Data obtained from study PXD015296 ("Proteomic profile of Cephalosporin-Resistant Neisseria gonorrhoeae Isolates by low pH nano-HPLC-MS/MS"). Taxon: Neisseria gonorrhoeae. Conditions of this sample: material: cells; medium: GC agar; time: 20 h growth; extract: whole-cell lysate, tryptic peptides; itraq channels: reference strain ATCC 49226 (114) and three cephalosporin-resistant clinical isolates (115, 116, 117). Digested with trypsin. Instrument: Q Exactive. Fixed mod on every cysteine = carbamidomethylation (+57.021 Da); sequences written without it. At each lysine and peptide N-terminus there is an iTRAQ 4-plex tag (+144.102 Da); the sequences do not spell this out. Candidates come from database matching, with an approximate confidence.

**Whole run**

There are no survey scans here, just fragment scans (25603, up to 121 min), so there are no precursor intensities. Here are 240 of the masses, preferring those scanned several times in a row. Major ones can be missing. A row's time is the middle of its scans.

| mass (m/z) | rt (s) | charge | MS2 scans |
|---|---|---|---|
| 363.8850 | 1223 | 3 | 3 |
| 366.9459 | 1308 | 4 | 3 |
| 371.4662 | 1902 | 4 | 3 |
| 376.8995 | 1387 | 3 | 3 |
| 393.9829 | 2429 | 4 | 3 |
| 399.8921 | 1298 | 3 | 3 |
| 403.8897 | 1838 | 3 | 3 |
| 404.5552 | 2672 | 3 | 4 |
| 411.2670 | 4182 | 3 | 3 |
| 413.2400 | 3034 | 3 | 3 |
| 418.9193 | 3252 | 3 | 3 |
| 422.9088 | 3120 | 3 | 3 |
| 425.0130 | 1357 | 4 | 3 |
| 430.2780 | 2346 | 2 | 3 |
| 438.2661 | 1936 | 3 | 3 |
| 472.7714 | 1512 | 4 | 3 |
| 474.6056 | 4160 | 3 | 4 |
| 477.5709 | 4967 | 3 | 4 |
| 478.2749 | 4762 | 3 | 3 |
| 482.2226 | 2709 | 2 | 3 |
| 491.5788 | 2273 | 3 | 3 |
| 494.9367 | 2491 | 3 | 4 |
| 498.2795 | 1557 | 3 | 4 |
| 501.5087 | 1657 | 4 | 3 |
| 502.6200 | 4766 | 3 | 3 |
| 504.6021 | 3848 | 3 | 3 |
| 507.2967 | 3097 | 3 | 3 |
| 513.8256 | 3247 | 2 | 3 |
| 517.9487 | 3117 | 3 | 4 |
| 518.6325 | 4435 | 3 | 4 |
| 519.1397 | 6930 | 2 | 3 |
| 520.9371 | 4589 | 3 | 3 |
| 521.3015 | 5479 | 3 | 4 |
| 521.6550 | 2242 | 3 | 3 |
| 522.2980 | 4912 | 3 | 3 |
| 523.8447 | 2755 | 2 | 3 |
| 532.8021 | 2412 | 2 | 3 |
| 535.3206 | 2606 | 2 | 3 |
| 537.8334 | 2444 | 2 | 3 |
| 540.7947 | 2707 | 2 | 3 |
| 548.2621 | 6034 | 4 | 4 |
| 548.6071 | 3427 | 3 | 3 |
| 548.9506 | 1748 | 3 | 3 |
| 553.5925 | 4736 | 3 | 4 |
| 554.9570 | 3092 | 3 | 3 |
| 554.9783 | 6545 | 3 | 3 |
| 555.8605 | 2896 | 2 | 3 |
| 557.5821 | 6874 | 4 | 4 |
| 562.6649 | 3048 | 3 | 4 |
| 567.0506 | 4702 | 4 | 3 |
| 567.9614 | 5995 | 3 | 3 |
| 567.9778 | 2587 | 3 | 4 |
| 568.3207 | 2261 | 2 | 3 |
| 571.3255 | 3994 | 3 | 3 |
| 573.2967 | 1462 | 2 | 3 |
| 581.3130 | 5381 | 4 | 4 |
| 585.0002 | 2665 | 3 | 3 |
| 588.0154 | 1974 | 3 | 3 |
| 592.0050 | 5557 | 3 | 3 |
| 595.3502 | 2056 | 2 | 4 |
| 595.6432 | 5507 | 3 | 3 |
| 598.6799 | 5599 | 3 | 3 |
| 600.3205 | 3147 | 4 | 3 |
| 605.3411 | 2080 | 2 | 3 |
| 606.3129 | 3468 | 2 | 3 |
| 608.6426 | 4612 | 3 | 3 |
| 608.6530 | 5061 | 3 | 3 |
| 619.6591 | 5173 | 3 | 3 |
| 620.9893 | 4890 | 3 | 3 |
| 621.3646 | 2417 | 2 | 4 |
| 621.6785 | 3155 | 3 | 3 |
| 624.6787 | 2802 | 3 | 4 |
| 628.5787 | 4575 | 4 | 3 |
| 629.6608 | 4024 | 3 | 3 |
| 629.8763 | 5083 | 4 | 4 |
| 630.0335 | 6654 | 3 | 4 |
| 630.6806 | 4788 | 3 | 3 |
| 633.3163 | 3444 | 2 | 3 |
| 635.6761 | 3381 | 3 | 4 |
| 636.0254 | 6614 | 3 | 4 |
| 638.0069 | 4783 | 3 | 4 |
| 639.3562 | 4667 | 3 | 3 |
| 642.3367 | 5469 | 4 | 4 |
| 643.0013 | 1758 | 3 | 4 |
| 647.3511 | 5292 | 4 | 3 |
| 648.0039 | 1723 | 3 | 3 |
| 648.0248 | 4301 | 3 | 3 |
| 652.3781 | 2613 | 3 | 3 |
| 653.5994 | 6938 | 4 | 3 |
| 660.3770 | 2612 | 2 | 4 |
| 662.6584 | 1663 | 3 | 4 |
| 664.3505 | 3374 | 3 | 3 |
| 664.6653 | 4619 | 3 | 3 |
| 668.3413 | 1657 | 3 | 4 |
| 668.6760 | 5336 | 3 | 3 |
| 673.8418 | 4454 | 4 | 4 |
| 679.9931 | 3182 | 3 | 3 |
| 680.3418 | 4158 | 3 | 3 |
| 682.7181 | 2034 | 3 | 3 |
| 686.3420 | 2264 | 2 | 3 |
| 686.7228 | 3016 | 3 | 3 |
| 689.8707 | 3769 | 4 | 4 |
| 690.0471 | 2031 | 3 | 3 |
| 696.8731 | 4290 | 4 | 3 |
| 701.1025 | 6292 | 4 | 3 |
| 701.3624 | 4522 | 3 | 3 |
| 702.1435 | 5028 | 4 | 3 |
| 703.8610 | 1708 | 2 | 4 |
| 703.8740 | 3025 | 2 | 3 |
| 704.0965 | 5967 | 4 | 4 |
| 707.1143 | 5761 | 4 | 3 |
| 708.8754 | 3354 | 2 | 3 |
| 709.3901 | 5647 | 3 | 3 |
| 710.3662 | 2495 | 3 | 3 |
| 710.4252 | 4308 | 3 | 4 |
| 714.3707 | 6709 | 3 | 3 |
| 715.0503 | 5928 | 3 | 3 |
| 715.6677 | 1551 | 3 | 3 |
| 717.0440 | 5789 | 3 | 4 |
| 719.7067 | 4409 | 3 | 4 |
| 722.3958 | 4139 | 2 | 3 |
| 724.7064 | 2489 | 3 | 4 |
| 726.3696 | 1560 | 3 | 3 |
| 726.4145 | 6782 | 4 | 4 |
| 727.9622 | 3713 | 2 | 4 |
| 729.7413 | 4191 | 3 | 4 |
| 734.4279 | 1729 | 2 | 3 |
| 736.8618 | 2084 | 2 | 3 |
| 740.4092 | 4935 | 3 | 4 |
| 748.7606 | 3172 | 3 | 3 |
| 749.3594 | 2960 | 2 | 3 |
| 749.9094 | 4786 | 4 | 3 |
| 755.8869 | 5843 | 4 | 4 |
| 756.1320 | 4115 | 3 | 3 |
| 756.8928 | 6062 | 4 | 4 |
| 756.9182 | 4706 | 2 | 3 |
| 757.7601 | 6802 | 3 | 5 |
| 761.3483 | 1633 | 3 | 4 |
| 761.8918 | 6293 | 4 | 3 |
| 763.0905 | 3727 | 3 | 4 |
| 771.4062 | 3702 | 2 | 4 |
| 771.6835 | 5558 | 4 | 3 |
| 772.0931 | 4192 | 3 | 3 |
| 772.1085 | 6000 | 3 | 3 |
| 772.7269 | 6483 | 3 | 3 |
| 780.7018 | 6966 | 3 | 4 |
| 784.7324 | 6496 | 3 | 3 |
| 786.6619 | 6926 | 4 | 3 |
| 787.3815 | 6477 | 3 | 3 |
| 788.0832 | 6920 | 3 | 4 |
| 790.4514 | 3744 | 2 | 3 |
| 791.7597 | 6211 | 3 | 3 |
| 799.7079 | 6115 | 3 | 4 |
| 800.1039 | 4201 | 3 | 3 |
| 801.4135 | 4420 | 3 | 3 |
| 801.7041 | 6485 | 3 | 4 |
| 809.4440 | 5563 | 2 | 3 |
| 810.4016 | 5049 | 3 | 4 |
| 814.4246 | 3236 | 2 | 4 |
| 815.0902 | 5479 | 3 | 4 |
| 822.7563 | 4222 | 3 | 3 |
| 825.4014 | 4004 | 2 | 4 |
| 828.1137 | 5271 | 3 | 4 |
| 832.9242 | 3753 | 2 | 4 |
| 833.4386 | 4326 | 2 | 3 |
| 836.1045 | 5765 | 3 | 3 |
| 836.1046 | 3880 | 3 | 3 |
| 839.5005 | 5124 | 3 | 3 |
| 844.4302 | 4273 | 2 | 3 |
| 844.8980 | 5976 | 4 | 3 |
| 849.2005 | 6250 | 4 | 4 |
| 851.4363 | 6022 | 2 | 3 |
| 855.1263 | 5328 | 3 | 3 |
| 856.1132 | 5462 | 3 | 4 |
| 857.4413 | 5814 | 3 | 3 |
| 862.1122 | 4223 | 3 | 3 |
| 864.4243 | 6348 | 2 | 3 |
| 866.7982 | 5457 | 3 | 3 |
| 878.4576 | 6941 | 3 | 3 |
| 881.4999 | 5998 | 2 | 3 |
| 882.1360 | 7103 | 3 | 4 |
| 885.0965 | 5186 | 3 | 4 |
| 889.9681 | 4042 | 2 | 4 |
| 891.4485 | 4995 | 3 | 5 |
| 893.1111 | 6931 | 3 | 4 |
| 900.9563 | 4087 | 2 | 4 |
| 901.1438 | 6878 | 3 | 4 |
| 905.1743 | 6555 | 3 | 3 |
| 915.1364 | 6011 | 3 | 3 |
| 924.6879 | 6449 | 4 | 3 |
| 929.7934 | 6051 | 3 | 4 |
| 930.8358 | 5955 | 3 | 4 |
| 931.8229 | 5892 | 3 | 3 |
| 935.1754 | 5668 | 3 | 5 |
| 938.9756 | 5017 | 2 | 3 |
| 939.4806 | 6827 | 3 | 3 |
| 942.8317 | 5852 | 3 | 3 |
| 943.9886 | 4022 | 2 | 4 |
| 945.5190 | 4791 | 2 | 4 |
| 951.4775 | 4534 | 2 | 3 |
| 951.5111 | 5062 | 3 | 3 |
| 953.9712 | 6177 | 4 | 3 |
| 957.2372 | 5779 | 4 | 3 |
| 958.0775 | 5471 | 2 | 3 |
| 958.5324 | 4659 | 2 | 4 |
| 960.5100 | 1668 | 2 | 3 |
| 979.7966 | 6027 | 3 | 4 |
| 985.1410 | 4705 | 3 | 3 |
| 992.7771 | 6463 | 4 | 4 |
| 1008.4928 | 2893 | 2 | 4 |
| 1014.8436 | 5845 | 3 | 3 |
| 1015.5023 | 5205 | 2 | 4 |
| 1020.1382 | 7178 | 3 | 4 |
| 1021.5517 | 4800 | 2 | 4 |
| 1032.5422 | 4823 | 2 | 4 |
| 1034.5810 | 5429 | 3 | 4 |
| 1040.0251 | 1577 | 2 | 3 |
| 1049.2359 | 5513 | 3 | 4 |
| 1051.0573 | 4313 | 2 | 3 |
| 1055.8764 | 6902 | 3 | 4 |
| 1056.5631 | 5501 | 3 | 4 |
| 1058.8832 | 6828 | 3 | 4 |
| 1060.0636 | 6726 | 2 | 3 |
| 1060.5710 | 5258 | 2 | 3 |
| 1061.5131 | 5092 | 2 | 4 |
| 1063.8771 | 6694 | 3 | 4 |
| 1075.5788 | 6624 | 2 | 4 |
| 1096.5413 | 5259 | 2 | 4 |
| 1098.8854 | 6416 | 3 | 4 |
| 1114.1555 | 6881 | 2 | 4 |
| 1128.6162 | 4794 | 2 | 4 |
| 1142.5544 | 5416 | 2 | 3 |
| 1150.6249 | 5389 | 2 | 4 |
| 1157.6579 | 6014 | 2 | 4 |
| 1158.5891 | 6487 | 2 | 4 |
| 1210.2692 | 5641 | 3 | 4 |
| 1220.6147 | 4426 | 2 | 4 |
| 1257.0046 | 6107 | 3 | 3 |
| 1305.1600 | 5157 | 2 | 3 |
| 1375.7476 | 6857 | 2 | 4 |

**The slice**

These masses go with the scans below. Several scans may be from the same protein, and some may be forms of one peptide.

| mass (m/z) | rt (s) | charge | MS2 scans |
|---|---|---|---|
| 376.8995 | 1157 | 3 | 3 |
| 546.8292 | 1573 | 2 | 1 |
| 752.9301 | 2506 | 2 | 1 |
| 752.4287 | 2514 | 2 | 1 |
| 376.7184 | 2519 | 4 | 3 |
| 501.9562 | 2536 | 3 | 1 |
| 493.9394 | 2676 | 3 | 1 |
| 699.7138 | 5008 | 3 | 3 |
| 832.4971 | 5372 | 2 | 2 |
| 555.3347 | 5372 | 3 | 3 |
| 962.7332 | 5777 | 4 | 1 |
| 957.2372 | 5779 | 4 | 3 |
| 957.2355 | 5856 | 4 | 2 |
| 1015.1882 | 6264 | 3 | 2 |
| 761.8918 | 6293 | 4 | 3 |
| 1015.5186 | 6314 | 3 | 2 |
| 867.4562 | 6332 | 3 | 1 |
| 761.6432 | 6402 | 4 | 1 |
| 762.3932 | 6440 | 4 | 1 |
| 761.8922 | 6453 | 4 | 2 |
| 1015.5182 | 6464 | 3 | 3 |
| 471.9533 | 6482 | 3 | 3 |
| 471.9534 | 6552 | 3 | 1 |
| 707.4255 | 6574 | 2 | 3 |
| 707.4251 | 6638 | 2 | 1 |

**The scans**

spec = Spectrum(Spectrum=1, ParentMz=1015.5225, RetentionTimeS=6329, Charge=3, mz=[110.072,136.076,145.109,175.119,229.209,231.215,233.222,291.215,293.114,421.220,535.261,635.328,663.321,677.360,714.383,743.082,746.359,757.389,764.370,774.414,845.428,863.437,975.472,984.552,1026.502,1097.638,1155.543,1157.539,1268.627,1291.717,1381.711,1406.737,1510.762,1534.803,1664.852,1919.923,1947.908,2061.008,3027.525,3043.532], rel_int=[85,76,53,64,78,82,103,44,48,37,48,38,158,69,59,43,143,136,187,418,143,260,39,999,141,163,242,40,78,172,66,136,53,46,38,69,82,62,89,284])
Labelled peaks: 175.12 is y1; 677.36 is y5; 774.41 is y6; 984.55 is y8; 1097.64 is y9; 1291.72 is y11; 1406.74 is y12; 1534.80 is y13; 421.22 is b2; 535.26 is b4; 663.32 is b5; 764.37 is b6; 863.44 is b7; 1026.50 is b8; 1155.54 is b9; 1268.63 is b10; 1381.71 is b11; 1510.76 is b12; 1947.91 is b16; 2061.01 is b17; 757.39 is y6-NH3; 746.36 is b6-H2O; 845.43 is b7-H2O; 635.33 is a5; 1919.92 is a16; 293.11 is int. YE; 110.07 is immonium H; 136.08 is immonium Y; 145.11 is cleaved tag
Call: FEGGQTVYELLEQN(+0.98)GHLPLPPYIER (secure, 99%)
Protein: S-adenosylmethionine:tRNA ribosyltransferase-isomerase (queA, Q5FAH3)

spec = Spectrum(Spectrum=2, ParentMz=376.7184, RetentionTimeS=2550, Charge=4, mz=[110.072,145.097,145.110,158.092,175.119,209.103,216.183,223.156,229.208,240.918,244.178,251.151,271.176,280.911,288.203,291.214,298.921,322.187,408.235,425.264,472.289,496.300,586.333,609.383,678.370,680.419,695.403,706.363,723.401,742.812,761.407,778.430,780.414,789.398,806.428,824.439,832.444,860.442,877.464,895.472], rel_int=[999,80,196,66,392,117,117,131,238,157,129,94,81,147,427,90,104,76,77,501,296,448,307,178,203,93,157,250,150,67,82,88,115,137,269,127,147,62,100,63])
Labelled peaks: 175.12 is y1; 288.20 is y2; 425.26 is y3; 496.30 is y4; 609.38 is y5; 680.42 is y6; 244.18 is b1; 472.29 is b3; 586.33 is b4; 824.44 is b6; 895.47 is b7; 158.09 is y1-NH3; 271.18 is y2-NH3; 408.24 is y3-NH3; 706.36 is b5-NH3; 806.43 is b6-H2O; 877.46 is b7-H2O; 216.18 is a1; 209.10 is int. AH; 223.16 is int. HI-CO; 251.15 is int. HI; 322.19 is int. LAH; 110.07 is immonium H; 145.11 is cleaved tag
Call: VLDNHTALAHIR (secure, 99%)
Protein: S-adenosylmethionine:tRNA ribosyltransferase-isomerase (queA, Q5FAH3)

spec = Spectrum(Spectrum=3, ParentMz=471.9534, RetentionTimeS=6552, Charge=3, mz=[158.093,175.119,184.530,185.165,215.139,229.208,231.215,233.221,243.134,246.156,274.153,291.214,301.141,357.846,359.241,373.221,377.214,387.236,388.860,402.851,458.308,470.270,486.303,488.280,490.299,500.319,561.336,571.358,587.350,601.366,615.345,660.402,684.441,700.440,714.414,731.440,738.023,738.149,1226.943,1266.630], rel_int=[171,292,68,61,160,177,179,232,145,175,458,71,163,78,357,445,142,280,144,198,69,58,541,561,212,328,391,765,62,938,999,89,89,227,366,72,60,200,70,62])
Labelled peaks: 175.12 is y1; 246.16 is y2; 359.24 is y3; 488.28 is y4; 601.37 is y5; 700.44 is y6; 274.15 is b1; 373.22 is b2; 486.30 is b3; 615.35 is b4; 714.41 is b5; 158.09 is y1-NH3; 470.27 is y4-H2O; 458.31 is a3; 587.35 is a4; 215.14 is int. LE-CO; 243.13 is int. LE
Call: EVLEVVLELAR (secure, 99%)
Protein: ABC transporter ATP-binding protein, amino acid (artM_2, A0A378W234)

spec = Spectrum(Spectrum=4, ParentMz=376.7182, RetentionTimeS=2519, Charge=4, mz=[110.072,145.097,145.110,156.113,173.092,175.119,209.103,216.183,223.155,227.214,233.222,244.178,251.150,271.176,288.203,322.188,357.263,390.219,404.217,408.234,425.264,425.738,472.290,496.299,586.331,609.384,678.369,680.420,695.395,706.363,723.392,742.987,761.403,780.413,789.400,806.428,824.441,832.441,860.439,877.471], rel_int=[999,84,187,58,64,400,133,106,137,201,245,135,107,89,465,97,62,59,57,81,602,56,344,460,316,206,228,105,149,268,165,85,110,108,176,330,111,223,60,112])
Same precursor as scan 2. Recurring here: scan 2's b4, b6, y1, y2, y3, y4, y5 and y6.
Labelled peaks: 175.12 is y1; 288.20 is y2; 425.26 is y3; 496.30 is y4; 609.38 is y5; 680.42 is y6; 244.18 is b1; 357.26 is b2; 472.29 is b3; 586.33 is b4; 723.39 is b5; 824.44 is b6; 271.18 is y2-NH3; 408.23 is y3-NH3; 706.36 is b5-NH3; 806.43 is b6-H2O; 877.47 is b7-H2O; 216.18 is a1; 695.40 is a5; 145.10 is int. TA-CO; 173.09 is int. TA; 209.10 is int. AH; 223.16 is int. HI-CO; 251.15 is int. HI; 322.19 is int. LAH; 110.07 is immonium H; 145.11 is cleaved tag
Call: VLDNHTALAHIR (secure, 99%)
Protein: S-adenosylmethionine:tRNA ribosyltransferase-isomerase (queA, Q5FAH3)

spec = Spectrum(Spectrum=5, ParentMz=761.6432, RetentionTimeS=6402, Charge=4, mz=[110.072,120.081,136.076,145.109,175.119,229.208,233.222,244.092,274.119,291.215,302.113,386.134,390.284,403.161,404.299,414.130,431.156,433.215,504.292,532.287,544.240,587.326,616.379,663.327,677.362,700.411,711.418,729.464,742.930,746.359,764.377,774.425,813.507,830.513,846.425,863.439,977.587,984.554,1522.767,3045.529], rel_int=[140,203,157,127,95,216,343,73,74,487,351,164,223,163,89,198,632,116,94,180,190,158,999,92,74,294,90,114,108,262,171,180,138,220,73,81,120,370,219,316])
Compared with scan 1, this peptide measures about 1.00 Da lighter. Recurring here: that scan's b5, b6, b7, y1, y5, y6 and y8.
Labelled peaks: 175.12 is y1; 677.36 is y5; 774.43 is y6; 984.55 is y8; 663.33 is b5; 764.38 is b6; 863.44 is b7; 746.36 is b6-H2O; 846.43 is b7-NH3; 244.09 is int. EGG; 110.07 is immonium H; 120.08 is immonium F; 136.08 is immonium Y; 145.11 is cleaved tag
Call: FEGGQTVYELLEQNGHLPLPPYIER (probable, 90%)
Protein: S-adenosylmethionine:tRNA ribosyltransferase-isomerase (queA, Q5FAH3)

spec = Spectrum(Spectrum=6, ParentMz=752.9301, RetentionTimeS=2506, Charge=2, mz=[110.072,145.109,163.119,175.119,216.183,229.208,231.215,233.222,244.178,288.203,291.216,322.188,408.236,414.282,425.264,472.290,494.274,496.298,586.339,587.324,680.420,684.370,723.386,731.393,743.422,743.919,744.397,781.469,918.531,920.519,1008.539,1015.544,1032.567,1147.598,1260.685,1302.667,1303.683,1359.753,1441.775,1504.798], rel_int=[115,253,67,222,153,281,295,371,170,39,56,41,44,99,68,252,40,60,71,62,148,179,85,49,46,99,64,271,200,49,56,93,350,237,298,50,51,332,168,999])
Labelled peaks: 175.12 is y1; 288.20 is y2; 425.26 is y3; 496.30 is y4; 680.42 is y6; 781.47 is y7; 918.53 is y8; 1032.57 is y9; 1147.60 is y10; 1260.69 is y11; 244.18 is b1; 472.29 is b3; 586.34 is b4; 723.39 is b5; 408.24 is y3-NH3; 1015.54 is y9-NH3; 216.18 is a1; 743.42 is p-H2O++; 743.92 is p-NH3++; 322.19 is int. LAH; 110.07 is immonium H; 145.11 is cleaved tag
Call: VLDNHTALAHIR at M+1 (secure, 99%)
Protein: S-adenosylmethionine:tRNA ribosyltransferase-isomerase (queA, Q5FAH3)

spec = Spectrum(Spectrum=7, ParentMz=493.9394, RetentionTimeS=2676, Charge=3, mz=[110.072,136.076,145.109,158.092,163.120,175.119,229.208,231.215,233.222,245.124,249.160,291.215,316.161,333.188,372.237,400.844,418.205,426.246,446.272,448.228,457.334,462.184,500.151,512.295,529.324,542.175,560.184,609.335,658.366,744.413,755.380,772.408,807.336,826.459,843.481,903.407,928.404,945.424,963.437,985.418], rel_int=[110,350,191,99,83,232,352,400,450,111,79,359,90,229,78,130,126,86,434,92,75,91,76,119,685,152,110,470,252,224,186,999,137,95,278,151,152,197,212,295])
Labelled peaks: 175.12 is y1; 333.19 is y3; 446.27 is y4; 609.34 is y5; 529.32 is b3; 658.37 is b4; 772.41 is b5; 158.09 is y1-NH3; 245.12 is y2-NH3; 316.16 is y3-NH3; 512.30 is b3-NH3; 755.38 is b5-NH3; 744.41 is a5; 136.08 is immonium Y; 145.11 is cleaved tag
Call: RLDENVYLASR (secure, 99%)
Protein: Large ribosomal subunit protein uL4 (rplD, Q5F5S8)

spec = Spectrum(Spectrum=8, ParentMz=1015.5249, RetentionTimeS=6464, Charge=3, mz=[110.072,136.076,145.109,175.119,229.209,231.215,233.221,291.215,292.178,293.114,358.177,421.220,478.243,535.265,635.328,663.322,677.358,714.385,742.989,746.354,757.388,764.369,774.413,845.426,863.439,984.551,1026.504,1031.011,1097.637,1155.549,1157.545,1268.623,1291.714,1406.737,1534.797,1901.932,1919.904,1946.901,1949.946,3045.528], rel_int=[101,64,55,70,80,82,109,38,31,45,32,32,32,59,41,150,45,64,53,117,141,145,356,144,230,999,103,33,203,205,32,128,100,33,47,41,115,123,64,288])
The same precursor as scan 1, but 2 min later. The peaks in common include scan 1's y1, y5, y6, y8, y9, y11, y12 and y13.
Labelled peaks: 175.12 is y1; 677.36 is y5; 774.41 is y6; 984.55 is y8; 1097.64 is y9; 1291.71 is y11; 1406.74 is y12; 1534.80 is y13; 292.18 is b1; 421.22 is b2; 478.24 is b3; 535.27 is b4; 663.32 is b5; 764.37 is b6; 863.44 is b7; 1026.50 is b8; 1155.55 is b9; 1268.62 is b10; 1031.01 is b17++; 757.39 is y6-NH3; 746.35 is b6-H2O; 845.43 is b7-H2O; 635.33 is a5; 293.11 is int. YE; 358.18 is int. PPY; 110.07 is immonium H; 136.08 is immonium Y; 145.11 is cleaved tag
Call: FEGGQTVYELLEQN(+0.98)GHLPLPPYIER (secure, 99%)
Protein: S-adenosylmethionine:tRNA ribosyltransferase-isomerase (queA, Q5FAH3)

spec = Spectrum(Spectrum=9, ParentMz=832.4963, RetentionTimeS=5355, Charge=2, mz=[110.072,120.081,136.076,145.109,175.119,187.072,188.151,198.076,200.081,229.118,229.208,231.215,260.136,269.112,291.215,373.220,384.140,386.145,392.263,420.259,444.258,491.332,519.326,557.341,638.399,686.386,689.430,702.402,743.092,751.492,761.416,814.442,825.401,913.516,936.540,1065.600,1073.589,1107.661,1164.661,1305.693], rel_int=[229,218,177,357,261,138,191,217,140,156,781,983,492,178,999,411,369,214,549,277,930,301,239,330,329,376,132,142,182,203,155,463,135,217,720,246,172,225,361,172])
Labelled peaks: 291.22 is y1; 392.26 is y2; 491.33 is y3; 638.40 is y4; 751.49 is y5; 1107.66 is y8; 260.14 is b1; 373.22 is b2; 444.26 is b3; 557.34 is b4; 686.39 is b5; 814.44 is b6; 913.52 is b7; 120.08 is immonium F; 145.11 is cleaved tag
Call: N(+0.98)LALEQVLFVTK (secure, 99%)
Protein: Large ribosomal subunit protein uL4 (rplD, Q5F5S8)

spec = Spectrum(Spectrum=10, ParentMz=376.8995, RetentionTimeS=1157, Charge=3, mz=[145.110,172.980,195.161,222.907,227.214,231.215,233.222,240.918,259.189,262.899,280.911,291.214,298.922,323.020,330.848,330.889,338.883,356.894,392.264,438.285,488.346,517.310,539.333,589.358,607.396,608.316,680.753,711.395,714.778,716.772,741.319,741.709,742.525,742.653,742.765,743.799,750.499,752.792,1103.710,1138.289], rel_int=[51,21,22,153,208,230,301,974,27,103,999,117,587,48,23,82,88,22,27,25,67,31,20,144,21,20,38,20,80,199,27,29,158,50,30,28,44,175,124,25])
Labelled peaks: -
Call: none found

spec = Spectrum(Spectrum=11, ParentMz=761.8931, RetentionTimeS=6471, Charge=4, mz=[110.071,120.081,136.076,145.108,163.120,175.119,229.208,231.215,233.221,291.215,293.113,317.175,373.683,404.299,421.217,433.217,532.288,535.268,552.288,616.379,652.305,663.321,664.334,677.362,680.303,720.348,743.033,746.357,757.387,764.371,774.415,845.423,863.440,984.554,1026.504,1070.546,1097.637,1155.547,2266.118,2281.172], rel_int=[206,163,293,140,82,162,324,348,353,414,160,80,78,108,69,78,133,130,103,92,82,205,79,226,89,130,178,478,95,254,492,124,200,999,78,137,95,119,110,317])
The same neutral mass as scan 1, in a different charge state, but 2 min later. The peaks in common include that scan's b7, b8, b9, y1, y5, y6, y8 and y9.
Labelled peaks: 175.12 is y1; 677.36 is y5; 774.42 is y6; 984.55 is y8; 1097.64 is y9; 2281.17 is y19; 421.22 is b2; 535.27 is b4; 663.32 is b5; 764.37 is b6; 863.44 is b7; 1026.50 is b8; 1155.55 is b9; 746.36 is b6-H2O; 845.42 is b7-H2O; 757.39 is p-H2O++++; 293.11 is int. YE; 110.07 is immonium H; 120.08 is immonium F; 136.08 is immonium Y; 145.11 is cleaved tag
Call: FEGGQTVYELLEQN(+0.98)GHLPLPPYIER (secure, 98%)
Protein: S-adenosylmethionine:tRNA ribosyltransferase-isomerase (queA, Q5FAH3)

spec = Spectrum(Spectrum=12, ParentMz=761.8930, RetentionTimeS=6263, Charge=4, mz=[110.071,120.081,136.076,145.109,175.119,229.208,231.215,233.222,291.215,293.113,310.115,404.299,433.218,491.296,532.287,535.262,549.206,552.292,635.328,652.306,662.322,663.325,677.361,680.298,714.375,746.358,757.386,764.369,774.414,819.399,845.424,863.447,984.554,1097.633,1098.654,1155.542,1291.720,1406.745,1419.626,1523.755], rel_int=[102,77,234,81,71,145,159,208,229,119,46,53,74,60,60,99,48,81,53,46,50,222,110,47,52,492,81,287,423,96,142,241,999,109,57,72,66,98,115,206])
The same precursor as scan 11, but 3 min earlier. Recurring here: scan 11's b6, b7, b9, y1, y5, y6, y8 and y9.
Labelled peaks: 175.12 is y1; 677.36 is y5; 774.41 is y6; 984.55 is y8; 1097.63 is y9; 1291.72 is y11; 1406.75 is y12; 535.26 is b4; 663.33 is b5; 764.37 is b6; 863.45 is b7; 1155.54 is b9; 746.36 is b6-H2O; 845.42 is b7-H2O; 635.33 is a5; 757.39 is p-H2O++++; 293.11 is int. YE; 310.12 is int. N(+0.98)GH; 110.07 is immonium H; 120.08 is immonium F; 136.08 is immonium Y; 145.11 is cleaved tag
Call: FEGGQTVYELLEQN(+0.98)GHLPLPPYIER (secure, 98%)
Protein: S-adenosylmethionine:tRNA ribosyltransferase-isomerase (queA, Q5FAH3)

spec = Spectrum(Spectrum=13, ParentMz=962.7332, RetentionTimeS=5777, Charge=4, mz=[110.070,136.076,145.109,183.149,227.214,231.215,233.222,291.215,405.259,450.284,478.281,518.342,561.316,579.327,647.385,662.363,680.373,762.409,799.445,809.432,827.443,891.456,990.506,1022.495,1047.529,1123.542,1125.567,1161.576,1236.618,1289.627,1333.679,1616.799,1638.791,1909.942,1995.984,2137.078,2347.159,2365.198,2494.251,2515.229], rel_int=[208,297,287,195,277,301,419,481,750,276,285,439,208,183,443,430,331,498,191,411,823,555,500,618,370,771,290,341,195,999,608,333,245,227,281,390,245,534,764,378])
Labelled peaks: 291.22 is y1; 405.26 is y2; 518.34 is y3; 647.39 is y4; 762.41 is y5; 891.46 is y6; 1022.50 is y7; 1123.54 is y8; 1236.62 is y9; 1333.68 is y10; 1995.98 is y16; 2347.16 is y19; 478.28 is b3; 579.33 is b4; 680.37 is b5; 827.44 is b6; 990.51 is b7; 1047.53 is b8; 1161.58 is b9; 1289.63 is b10; 1616.80 is b13; 1909.94 is b16; 2137.08 is b18; 2515.23 is b21; 561.32 is b4-H2O; 662.36 is b5-H2O; 809.43 is b6-H2O; 450.28 is a3; 799.45 is a6; 110.07 is immonium H; 136.08 is immonium Y; 145.11 is cleaved tag
Call: IGYTTFYGNQIVDVHGLNIDQPLTMEDEINK with a sodium ion in place of a proton (+21.982 Da) (unlocalised) (probable, 90%)
Protein: Ribose-5-phosphate isomerase A (rpiA, Q5F831)

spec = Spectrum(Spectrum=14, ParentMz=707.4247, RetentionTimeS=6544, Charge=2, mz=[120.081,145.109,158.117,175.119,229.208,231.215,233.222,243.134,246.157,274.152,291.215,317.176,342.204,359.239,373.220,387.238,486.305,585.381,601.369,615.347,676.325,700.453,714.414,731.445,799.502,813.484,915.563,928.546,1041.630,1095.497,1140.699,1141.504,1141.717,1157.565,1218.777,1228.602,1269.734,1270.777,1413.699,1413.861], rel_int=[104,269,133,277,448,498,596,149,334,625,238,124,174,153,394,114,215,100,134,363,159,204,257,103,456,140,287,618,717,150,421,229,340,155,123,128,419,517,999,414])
Same neutral mass as scan 3, at another charge and at about the same time. Recurring here: that scan's b2, b3, b4, b5, y1, y2, y3 and y5.
Labelled peaks: 175.12 is y1; 246.16 is y2; 359.24 is y3; 601.37 is y5; 799.50 is y7; 928.55 is y8; 1041.63 is y9; 1140.70 is y10; 274.15 is b1; 373.22 is b2; 486.31 is b3; 615.35 is b4; 714.41 is b5; 813.48 is b6; 243.13 is int. LE; 342.20 is int. VLE; 145.11 is cleaved tag
Call: EVLEVVLELAR (secure, 99%)
Protein: ABC transporter ATP-binding protein, amino acid (artM_2, A0A378W234)

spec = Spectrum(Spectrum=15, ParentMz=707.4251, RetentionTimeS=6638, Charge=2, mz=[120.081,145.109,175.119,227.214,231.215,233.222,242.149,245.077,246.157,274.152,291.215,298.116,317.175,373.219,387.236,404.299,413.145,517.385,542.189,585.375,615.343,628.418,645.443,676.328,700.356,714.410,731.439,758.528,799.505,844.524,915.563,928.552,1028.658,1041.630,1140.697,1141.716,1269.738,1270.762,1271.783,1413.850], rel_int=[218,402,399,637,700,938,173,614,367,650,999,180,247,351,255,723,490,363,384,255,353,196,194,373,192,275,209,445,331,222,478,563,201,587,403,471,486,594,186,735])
The same precursor as scan 14, but 2 min later. Shared peaks include scan 14's b4, b5, y1, y2, y7, y8, y9 and y10.
Labelled peaks: 175.12 is y1; 246.16 is y2; 799.51 is y7; 928.55 is y8; 1041.63 is y9; 1140.70 is y10; 274.15 is b1; 373.22 is b2; 615.34 is b4; 714.41 is b5; 1413.85 is p; 145.11 is cleaved tag
Call: EVLEVVLELAR (secure, 99%)
Protein: ABC transporter ATP-binding protein, amino acid (artM_2, A0A378W234)

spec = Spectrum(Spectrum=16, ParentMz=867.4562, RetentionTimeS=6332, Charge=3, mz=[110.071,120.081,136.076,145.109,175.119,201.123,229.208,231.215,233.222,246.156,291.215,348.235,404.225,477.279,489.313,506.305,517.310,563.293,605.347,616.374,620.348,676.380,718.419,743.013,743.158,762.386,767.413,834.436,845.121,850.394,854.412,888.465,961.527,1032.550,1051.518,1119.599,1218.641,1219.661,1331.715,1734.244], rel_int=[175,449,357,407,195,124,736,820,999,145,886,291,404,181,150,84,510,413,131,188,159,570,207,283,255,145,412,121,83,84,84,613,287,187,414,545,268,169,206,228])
Labelled peaks: 291.22 is y1; 506.31 is y3; 620.35 is y4; 767.41 is y5; 563.29 is b4; 676.38 is b5; 888.47 is b7; 1051.52 is b8; 120.08 is immonium F; 136.08 is immonium Y; 145.11 is cleaved tag
Call: VFGDLPDYVEAGDVLVFNNTK (probable, 90%)
Protein: S-adenosylmethionine:tRNA ribosyltransferase-isomerase (queA, Q5FAH3)
Probable co-eluting peptide: TSALVSAGWLQEGK (2+, m/z 867.98): 348.24 is y2; 404.23 is b3; 477.28 is y3; 517.31 is b4; 616.37 is b5; 718.42 is y5; 961.53 is y7

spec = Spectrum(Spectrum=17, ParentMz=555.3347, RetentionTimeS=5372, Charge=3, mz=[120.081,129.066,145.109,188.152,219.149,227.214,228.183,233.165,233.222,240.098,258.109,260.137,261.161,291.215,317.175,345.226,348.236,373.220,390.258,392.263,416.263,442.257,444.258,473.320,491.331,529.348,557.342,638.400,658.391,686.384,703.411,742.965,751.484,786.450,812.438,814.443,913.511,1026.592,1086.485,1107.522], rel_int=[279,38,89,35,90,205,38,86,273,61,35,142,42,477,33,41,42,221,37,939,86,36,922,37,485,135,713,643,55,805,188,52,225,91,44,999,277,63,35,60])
Same neutral mass as scan 9, at another charge and at about the same time. Shared peaks include that scan's b5, b6, b7, y1, y2, y3, y4 and y5.
Labelled peaks: 291.22 is y1; 392.26 is y2; 491.33 is y3; 638.40 is y4; 751.48 is y5; 260.14 is b1; 373.22 is b2; 444.26 is b3; 557.34 is b4; 686.38 is b5; 814.44 is b6; 913.51 is b7; 1026.59 is b8; 473.32 is y3-H2O; 345.23 is a2; 416.26 is a3; 529.35 is a4; 658.39 is a5; 786.45 is a6; 233.17 is int. LF-CO; 240.10 is int. EQ-H2O; 258.11 is int. EQ; 261.16 is int. LF; 120.08 is immonium F; 145.11 is cleaved tag
Call: N(+0.98)LALEQVLFVTK (secure, 99%)
Protein: Large ribosomal subunit protein uL4 (rplD, Q5F5S8)

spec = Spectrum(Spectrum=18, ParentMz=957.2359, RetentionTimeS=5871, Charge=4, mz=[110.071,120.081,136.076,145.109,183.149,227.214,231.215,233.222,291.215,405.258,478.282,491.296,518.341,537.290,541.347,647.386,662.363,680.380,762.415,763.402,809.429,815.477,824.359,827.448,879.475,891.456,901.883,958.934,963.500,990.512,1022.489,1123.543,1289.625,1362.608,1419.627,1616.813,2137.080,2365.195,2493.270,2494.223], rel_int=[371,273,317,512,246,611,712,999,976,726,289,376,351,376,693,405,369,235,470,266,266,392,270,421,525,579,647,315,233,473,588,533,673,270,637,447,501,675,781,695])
Compared with scan 13, this peptide measures about 21.99 Da lighter. Shared peaks include that scan's y1, y2, y3, y4, y5, y6, y7 and y8. Moved by the same mass: that scan's b21 to 2493.27.
Labelled peaks: 291.22 is y1; 405.26 is y2; 518.34 is y3; 647.39 is y4; 762.42 is y5; 891.46 is y6; 1022.49 is y7; 1123.54 is y8; 478.28 is b3; 680.38 is b5; 827.45 is b6; 990.51 is b7; 1289.63 is b10; 1616.81 is b13; 2137.08 is b18; 2365.20 is b20; 2493.27 is b21; 662.36 is b5-H2O; 809.43 is b6-H2O; 110.07 is immonium H; 120.08 is immonium F; 136.08 is immonium Y; 145.11 is cleaved tag
Call: IGYTTFYGNQIVDVHGLNIDQPLTMEDEINK (secure, 99%)
Protein: Ribose-5-phosphate isomerase A (rpiA, Q5F831)

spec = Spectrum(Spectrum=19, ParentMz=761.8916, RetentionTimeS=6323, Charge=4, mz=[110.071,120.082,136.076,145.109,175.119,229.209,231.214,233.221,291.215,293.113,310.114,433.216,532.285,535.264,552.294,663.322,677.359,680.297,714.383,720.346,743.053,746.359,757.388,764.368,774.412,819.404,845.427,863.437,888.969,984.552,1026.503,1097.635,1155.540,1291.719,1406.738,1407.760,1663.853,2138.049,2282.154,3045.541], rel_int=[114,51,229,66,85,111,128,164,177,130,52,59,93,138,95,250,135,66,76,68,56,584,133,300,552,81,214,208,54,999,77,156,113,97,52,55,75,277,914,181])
Same precursor as scan 12. Shared peaks include that scan's b9, y1, y5, y6, y8, y9, y11 and y12.
Labelled peaks: 175.12 is y1; 677.36 is y5; 774.41 is y6; 984.55 is y8; 1097.64 is y9; 1291.72 is y11; 1406.74 is y12; 1663.85 is y14; 888.97 is y15++; 535.26 is b4; 663.32 is b5; 764.37 is b6; 863.44 is b7; 1026.50 is b8; 1155.54 is b9; 746.36 is b6-H2O; 845.43 is b7-H2O; 757.39 is p-H2O++++; 293.11 is int. YE; 310.11 is int. N(+0.98)GH; 110.07 is immonium H; 120.08 is immonium F; 136.08 is immonium Y; 145.11 is cleaved tag
Call: FEGGQTVYELLEQN(+0.98)GHLPLPPYIER (secure, 98%)
Protein: S-adenosylmethionine:tRNA ribosyltransferase-isomerase (queA, Q5FAH3)

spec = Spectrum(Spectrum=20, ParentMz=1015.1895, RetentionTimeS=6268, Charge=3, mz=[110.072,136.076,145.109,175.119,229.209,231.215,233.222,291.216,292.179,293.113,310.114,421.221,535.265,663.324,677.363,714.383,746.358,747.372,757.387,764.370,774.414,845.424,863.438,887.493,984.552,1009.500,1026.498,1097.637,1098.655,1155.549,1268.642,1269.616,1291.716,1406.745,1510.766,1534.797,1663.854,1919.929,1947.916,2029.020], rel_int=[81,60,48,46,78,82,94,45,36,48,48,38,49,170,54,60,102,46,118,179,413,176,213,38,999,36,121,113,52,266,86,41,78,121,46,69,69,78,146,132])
The same neutral mass as scan 5, in a different charge state, but 2 min earlier. The peaks in common include that scan's b5, b6, b7, y1, y5, y6 and y8.
Labelled peaks: 175.12 is y1; 677.36 is y5; 774.41 is y6; 887.49 is y7; 984.55 is y8; 1097.64 is y9; 1291.72 is y11; 292.18 is b1; 421.22 is b2; 535.27 is b4; 663.32 is b5; 764.37 is b6; 863.44 is b7; 1026.50 is b8; 1155.55 is b9; 1268.64 is b10; 1510.77 is b12; 757.39 is y6-NH3; 746.36 is b6-H2O; 845.42 is b7-H2O; 293.11 is int. YE; 110.07 is immonium H; 136.08 is immonium Y; 145.11 is cleaved tag
Call: FEGGQTVYELLEQNGHLPLPPYIER (secure, 99%)
Protein: S-adenosylmethionine:tRNA ribosyltransferase-isomerase (queA, Q5FAH3)

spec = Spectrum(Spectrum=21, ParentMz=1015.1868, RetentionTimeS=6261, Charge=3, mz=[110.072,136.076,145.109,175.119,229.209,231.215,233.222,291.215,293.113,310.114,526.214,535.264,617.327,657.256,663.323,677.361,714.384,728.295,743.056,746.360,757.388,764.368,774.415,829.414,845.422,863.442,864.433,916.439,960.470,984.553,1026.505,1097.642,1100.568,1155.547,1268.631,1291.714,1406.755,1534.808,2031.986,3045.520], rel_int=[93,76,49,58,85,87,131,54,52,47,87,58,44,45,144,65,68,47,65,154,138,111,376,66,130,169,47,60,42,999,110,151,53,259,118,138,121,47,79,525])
Same neutral mass as scan 5, in a different charge state, but 2 min earlier. Shared peaks include that scan's b5, b6, b7, y1, y5, y6 and y8.
Labelled peaks: 175.12 is y1; 677.36 is y5; 774.42 is y6; 984.55 is y8; 1097.64 is y9; 1291.71 is y11; 535.26 is b4; 663.32 is b5; 764.37 is b6; 863.44 is b7; 1026.51 is b8; 1155.55 is b9; 1268.63 is b10; 757.39 is y6-NH3; 746.36 is b6-H2O; 845.42 is b7-H2O; 293.11 is int. YE; 110.07 is immonium H; 136.08 is immonium Y; 145.11 is cleaved tag
Call: FEGGQTVYELLEQNGHLPLPPYIER (probable, 90%)
Protein: S-adenosylmethionine:tRNA ribosyltransferase-isomerase (queA, Q5FAH3)

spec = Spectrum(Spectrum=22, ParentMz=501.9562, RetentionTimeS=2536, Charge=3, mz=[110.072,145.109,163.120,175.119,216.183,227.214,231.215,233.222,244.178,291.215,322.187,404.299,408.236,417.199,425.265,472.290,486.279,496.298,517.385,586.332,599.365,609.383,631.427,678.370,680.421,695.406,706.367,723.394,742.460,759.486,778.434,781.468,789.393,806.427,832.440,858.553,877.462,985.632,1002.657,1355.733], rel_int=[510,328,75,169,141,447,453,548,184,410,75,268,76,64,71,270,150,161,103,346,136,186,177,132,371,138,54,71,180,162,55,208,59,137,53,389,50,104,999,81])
Same neutral mass as scan 2, at another charge and at about the same time. The peaks in common include scan 2's b1, b3, b4, y1, y3, y4, y5 and y6.
Labelled peaks: 175.12 is y1; 425.27 is y3; 496.30 is y4; 609.38 is y5; 680.42 is y6; 781.47 is y7; 244.18 is b1; 472.29 is b3; 586.33 is b4; 723.39 is b5; 408.24 is y3-NH3; 706.37 is b5-NH3; 806.43 is b6-H2O; 877.46 is b7-H2O; 216.18 is a1; 322.19 is int. LAH; 110.07 is immonium H; 145.11 is cleaved tag
Call: VLDNHTALAHIR (secure, 99%)
Protein: S-adenosylmethionine:tRNA ribosyltransferase-isomerase (queA, Q5FAH3)

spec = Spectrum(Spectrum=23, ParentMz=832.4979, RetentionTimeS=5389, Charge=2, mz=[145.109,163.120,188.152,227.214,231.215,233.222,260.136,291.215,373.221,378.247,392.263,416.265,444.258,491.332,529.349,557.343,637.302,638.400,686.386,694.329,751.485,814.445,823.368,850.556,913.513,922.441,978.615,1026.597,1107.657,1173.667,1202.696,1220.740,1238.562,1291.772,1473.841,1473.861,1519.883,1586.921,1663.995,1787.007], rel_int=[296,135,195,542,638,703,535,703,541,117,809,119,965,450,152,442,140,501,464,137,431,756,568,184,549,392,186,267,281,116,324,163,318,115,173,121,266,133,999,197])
The same neutral mass as scan 17, in a different charge state and at about the same time. Shared peaks include scan 17's b6, b7, b8, y1, y2, y3, y4 and y5.
Labelled peaks: 291.22 is y1; 392.26 is y2; 491.33 is y3; 638.40 is y4; 751.49 is y5; 850.56 is y6; 978.62 is y7; 1107.66 is y8; 1220.74 is y9; 1291.77 is y10; 260.14 is b1; 373.22 is b2; 444.26 is b3; 557.34 is b4; 686.39 is b5; 814.45 is b6; 913.51 is b7; 1026.60 is b8; 1173.67 is b9; 416.27 is a3; 529.35 is a4; 1664.00 is p; 145.11 is cleaved tag
Call: N(+0.98)LALEQVLFVTK (secure, 99%)
Protein: Large ribosomal subunit protein uL4 (rplD, Q5F5S8)

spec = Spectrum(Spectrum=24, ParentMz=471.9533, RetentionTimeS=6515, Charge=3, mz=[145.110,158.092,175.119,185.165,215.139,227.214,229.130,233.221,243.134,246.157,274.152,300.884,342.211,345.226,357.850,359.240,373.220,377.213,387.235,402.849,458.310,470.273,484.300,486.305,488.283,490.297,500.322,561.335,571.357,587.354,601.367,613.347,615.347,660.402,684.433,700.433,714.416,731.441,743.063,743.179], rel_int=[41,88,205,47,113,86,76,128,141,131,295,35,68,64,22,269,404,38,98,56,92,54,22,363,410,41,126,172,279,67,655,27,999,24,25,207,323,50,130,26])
Same precursor as scan 3. Recurring here: that scan's b4, b5, y1, y2, y3, y4, y5 and y6.
Labelled peaks: 175.12 is y1; 246.16 is y2; 359.24 is y3; 488.28 is y4; 601.37 is y5; 700.43 is y6; 274.15 is b1; 373.22 is b2; 486.31 is b3; 615.35 is b4; 714.42 is b5; 158.09 is y1-NH3; 229.13 is y2-NH3; 342.21 is y3-NH3; 470.27 is y4-H2O; 345.23 is a2; 458.31 is a3; 587.35 is a4; 215.14 is int. LE-CO; 243.13 is int. LE; 145.11 is cleaved tag
Call: EVLEVVLELAR (secure, 99%)
Protein: ABC transporter ATP-binding protein, amino acid (artM_2, A0A378W234)

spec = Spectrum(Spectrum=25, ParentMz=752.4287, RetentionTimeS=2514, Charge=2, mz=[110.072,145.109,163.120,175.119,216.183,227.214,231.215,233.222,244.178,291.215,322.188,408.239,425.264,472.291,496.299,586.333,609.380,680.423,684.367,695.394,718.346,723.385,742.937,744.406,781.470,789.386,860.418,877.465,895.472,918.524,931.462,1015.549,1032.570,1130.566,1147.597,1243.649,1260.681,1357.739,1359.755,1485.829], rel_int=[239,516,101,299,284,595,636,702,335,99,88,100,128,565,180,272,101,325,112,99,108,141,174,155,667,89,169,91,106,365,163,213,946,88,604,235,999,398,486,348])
Same neutral mass as scan 4, in a different charge state and at about the same time. The peaks in common include that scan's b3, b4, b5, y1, y3, y4, y5 and y6.
Labelled peaks: 175.12 is y1; 425.26 is y3; 496.30 is y4; 609.38 is y5; 680.42 is y6; 781.47 is y7; 918.52 is y8; 1032.57 is y9; 1147.60 is y10; 1260.68 is y11; 244.18 is b1; 472.29 is b3; 586.33 is b4; 723.39 is b5; 895.47 is b7; 408.24 is y3-NH3; 1015.55 is y9-NH3; 1130.57 is y10-NH3; 1243.65 is y11-NH3; 877.47 is b7-H2O; 216.18 is a1; 695.39 is a5; 322.19 is int. LAH; 110.07 is immonium H; 145.11 is cleaved tag
Call: VLDNHTALAHIR (secure, 99%)
Protein: S-adenosylmethionine:tRNA ribosyltransferase-isomerase (queA, Q5FAH3)

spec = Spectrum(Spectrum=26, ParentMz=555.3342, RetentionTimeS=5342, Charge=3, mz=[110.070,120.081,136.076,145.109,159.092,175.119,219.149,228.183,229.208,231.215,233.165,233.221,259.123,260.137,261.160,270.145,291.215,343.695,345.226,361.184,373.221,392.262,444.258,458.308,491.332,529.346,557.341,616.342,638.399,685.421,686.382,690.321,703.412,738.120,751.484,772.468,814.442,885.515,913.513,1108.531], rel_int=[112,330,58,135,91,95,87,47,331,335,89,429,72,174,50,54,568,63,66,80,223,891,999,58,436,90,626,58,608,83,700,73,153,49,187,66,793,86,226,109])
The same neutral mass as scan 23, in a different charge state. Recurring here: that scan's b5, b6, b7, y1, y2, y3, y4 and y5.
Labelled peaks: 291.22 is y1; 392.26 is y2; 491.33 is y3; 638.40 is y4; 751.48 is y5; 260.14 is b1; 373.22 is b2; 444.26 is b3; 557.34 is b4; 686.38 is b5; 814.44 is b6; 913.51 is b7; 345.23 is a2; 529.35 is a4; 885.52 is a7; 233.17 is int. LF-CO; 261.16 is int. LF; 120.08 is immonium F; 145.11 is cleaved tag
Call: N(+0.98)LALEQVLFVTK (secure, 99%)
Protein: Large ribosomal subunit protein uL4 (rplD, Q5F5S8)

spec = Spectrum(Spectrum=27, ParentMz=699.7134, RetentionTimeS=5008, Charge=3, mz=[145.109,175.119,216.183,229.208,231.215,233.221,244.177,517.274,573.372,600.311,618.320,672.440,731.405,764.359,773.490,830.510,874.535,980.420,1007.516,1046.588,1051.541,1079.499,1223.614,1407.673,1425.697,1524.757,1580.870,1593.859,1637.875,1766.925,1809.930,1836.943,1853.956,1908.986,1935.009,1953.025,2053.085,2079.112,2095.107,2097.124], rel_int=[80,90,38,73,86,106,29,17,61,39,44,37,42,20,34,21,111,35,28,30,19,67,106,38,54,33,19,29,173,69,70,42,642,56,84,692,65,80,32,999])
Labelled peaks: -
Call: unassigned

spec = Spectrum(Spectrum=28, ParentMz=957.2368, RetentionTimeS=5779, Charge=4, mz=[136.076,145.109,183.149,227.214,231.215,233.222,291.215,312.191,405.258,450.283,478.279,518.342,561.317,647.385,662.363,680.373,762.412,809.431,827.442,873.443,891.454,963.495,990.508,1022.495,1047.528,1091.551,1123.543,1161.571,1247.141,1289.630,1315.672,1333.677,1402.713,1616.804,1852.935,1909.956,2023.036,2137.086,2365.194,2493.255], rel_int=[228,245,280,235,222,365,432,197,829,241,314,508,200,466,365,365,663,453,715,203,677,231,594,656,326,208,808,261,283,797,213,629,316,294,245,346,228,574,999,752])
The same precursor as scan 18, but 2 min earlier. Shared peaks include scan 18's y1, y2, y3, y4, y5, y6, y7 and y8.
Labelled peaks: 291.22 is y1; 405.26 is y2; 518.34 is y3; 647.39 is y4; 762.41 is y5; 891.45 is y6; 1022.50 is y7; 1123.54 is y8; 1333.68 is y10; 478.28 is b3; 680.37 is b5; 827.44 is b6; 990.51 is b7; 1047.53 is b8; 1161.57 is b9; 1289.63 is b10; 1402.71 is b11; 1616.80 is b13; 1852.94 is b15; 1909.96 is b16; 2023.04 is b17; 2137.09 is b18; 2365.19 is b20; 2493.26 is b21; 1247.14 is b21++; 873.44 is y6-H2O; 1315.67 is y10-H2O; 561.32 is b4-H2O; 662.36 is b5-H2O; 809.43 is b6-H2O; 450.28 is a3; 312.19 is int. PLT; 136.08 is immonium Y; 145.11 is cleaved tag
Call: IGYTTFYGNQIVDVHGLNIDQPLTMEDEINK (secure, 99%)
Protein: Ribose-5-phosphate isomerase A (rpiA, Q5F831)

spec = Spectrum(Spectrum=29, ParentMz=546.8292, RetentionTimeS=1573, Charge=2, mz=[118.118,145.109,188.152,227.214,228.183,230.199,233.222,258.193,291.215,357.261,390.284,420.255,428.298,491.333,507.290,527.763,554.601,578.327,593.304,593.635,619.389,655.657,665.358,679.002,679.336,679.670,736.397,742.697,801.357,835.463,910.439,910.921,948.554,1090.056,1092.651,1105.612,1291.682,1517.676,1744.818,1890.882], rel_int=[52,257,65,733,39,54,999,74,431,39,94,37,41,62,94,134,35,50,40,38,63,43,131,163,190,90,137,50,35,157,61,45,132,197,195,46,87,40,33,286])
Labelled peaks: 291.22 is y1; 420.26 is y2; 507.29 is y3; 578.33 is y4; 665.36 is y5; 736.40 is y6; 835.46 is y7; 258.19 is b1; 357.26 is b2; 428.30 is b3; 230.20 is a1; 1092.65 is p; 145.11 is cleaved tag
Call: IVASASEK (secure, 99%)
Protein: Ribose-5-phosphate isomerase A (rpiA, Q5F831)

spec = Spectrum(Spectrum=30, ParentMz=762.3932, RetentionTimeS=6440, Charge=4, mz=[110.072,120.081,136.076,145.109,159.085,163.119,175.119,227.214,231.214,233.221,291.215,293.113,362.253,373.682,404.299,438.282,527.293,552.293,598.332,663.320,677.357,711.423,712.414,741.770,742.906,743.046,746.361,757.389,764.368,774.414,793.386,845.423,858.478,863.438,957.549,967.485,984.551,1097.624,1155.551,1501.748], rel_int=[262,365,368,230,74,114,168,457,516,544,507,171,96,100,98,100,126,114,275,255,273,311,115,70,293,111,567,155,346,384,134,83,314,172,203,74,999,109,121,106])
Labelled peaks: 175.12 is y1; 677.36 is y5; 774.41 is y6; 984.55 is y8; 1097.62 is y9; 663.32 is b5; 764.37 is b6; 863.44 is b7; 1155.55 is b9; 746.36 is b6-H2O; 845.42 is b7-H2O; 757.39 is p-H2O++++; 293.11 is int. YE; 110.07 is immonium H; 120.08 is immonium F; 136.08 is immonium Y; 145.11 is cleaved tag
Call: FEGGQTVYELLEQN(+0.98)GHLPLPPYIER at M+2 (probable, 85%)
Protein: S-adenosylmethionine:tRNA ribosyltransferase-isomerase (queA, Q5FAH3)

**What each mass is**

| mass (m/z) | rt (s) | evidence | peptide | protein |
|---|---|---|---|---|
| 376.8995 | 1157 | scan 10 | no label | - |
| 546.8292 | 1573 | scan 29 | IVASASEK | rpiA |
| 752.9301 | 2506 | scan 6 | VLDNHTALAHIR at M+1 | queA |
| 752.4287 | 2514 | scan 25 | VLDNHTALAHIR | queA |
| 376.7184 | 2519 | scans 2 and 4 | VLDNHTALAHIR | queA |
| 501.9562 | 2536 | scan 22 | VLDNHTALAHIR | queA |
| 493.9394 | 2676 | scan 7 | RLDENVYLASR | rplD |
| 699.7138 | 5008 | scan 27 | no label | - |
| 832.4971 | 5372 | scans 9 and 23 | N(+0.98)LALEQVLFVTK | rplD |
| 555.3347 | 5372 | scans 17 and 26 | N(+0.98)LALEQVLFVTK | rplD |
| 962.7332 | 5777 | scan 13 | IGYTTFYGNQIVDVHGLNIDQPLTMEDEINK, carrying a sodium ion in place of a proton (+21.982 Da) at an undetermined site | rpiA |
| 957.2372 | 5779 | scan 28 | IGYTTFYGNQIVDVHGLNIDQPLTMEDEINK | rpiA |
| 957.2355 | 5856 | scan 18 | IGYTTFYGNQIVDVHGLNIDQPLTMEDEINK | rpiA |
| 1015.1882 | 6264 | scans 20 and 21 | FEGGQTVYELLEQNGHLPLPPYIER | queA |
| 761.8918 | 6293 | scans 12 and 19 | FEGGQTVYELLEQN(+0.98)GHLPLPPYIER | queA |
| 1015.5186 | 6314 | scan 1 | FEGGQTVYELLEQN(+0.98)GHLPLPPYIER | queA |
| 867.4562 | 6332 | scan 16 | VFGDLPDYVEAGDVLVFNNTK | queA |
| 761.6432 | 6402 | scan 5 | FEGGQTVYELLEQNGHLPLPPYIER | queA |
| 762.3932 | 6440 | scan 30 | FEGGQTVYELLEQN(+0.98)GHLPLPPYIER at M+2 | queA |
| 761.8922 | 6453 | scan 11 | FEGGQTVYELLEQN(+0.98)GHLPLPPYIER | queA |
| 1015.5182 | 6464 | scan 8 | FEGGQTVYELLEQN(+0.98)GHLPLPPYIER | queA |
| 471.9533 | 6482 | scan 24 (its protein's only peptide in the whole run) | EVLEVVLELAR | ABC transporter ATP-binding protein, amino acid (A0A378W234) (rests on one peptide) |
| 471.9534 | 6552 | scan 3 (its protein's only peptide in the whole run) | EVLEVVLELAR | ABC transporter ATP-binding protein, amino acid (A0A378W234) (rests on one peptide) |
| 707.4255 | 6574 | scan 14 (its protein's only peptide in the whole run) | EVLEVVLELAR | ABC transporter ATP-binding protein, amino acid (A0A378W234) (rests on one peptide) |
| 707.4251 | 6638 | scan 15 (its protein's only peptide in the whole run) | EVLEVVLELAR | ABC transporter ATP-binding protein, amino acid (A0A378W234) (rests on one peptide) |

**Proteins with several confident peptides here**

- Scans 1, 2, 4, 5, 6, 8, 11, 12, 16, 19, 20, 21, 22, 25 and 30: 3 peptides of S-adenosylmethionine:tRNA ribosyltransferase-isomerase (queA, Q5FAH3). These scans cover residues 41-61, 84-95 and 128-152 of its 346 residues.
- Scans 7, 9, 17, 23 and 26: 2 peptides of Large ribosomal subunit protein uL4 (rplD, Q5F5S8). These scans cover residues 145-167 of its 206 residues.
- Scans 13, 18, 28 and 29: 2 peptides of Ribose-5-phosphate isomerase A (rpiA, Q5F831). These scans cover residues 106-113 and 159-189 of its 223 residues.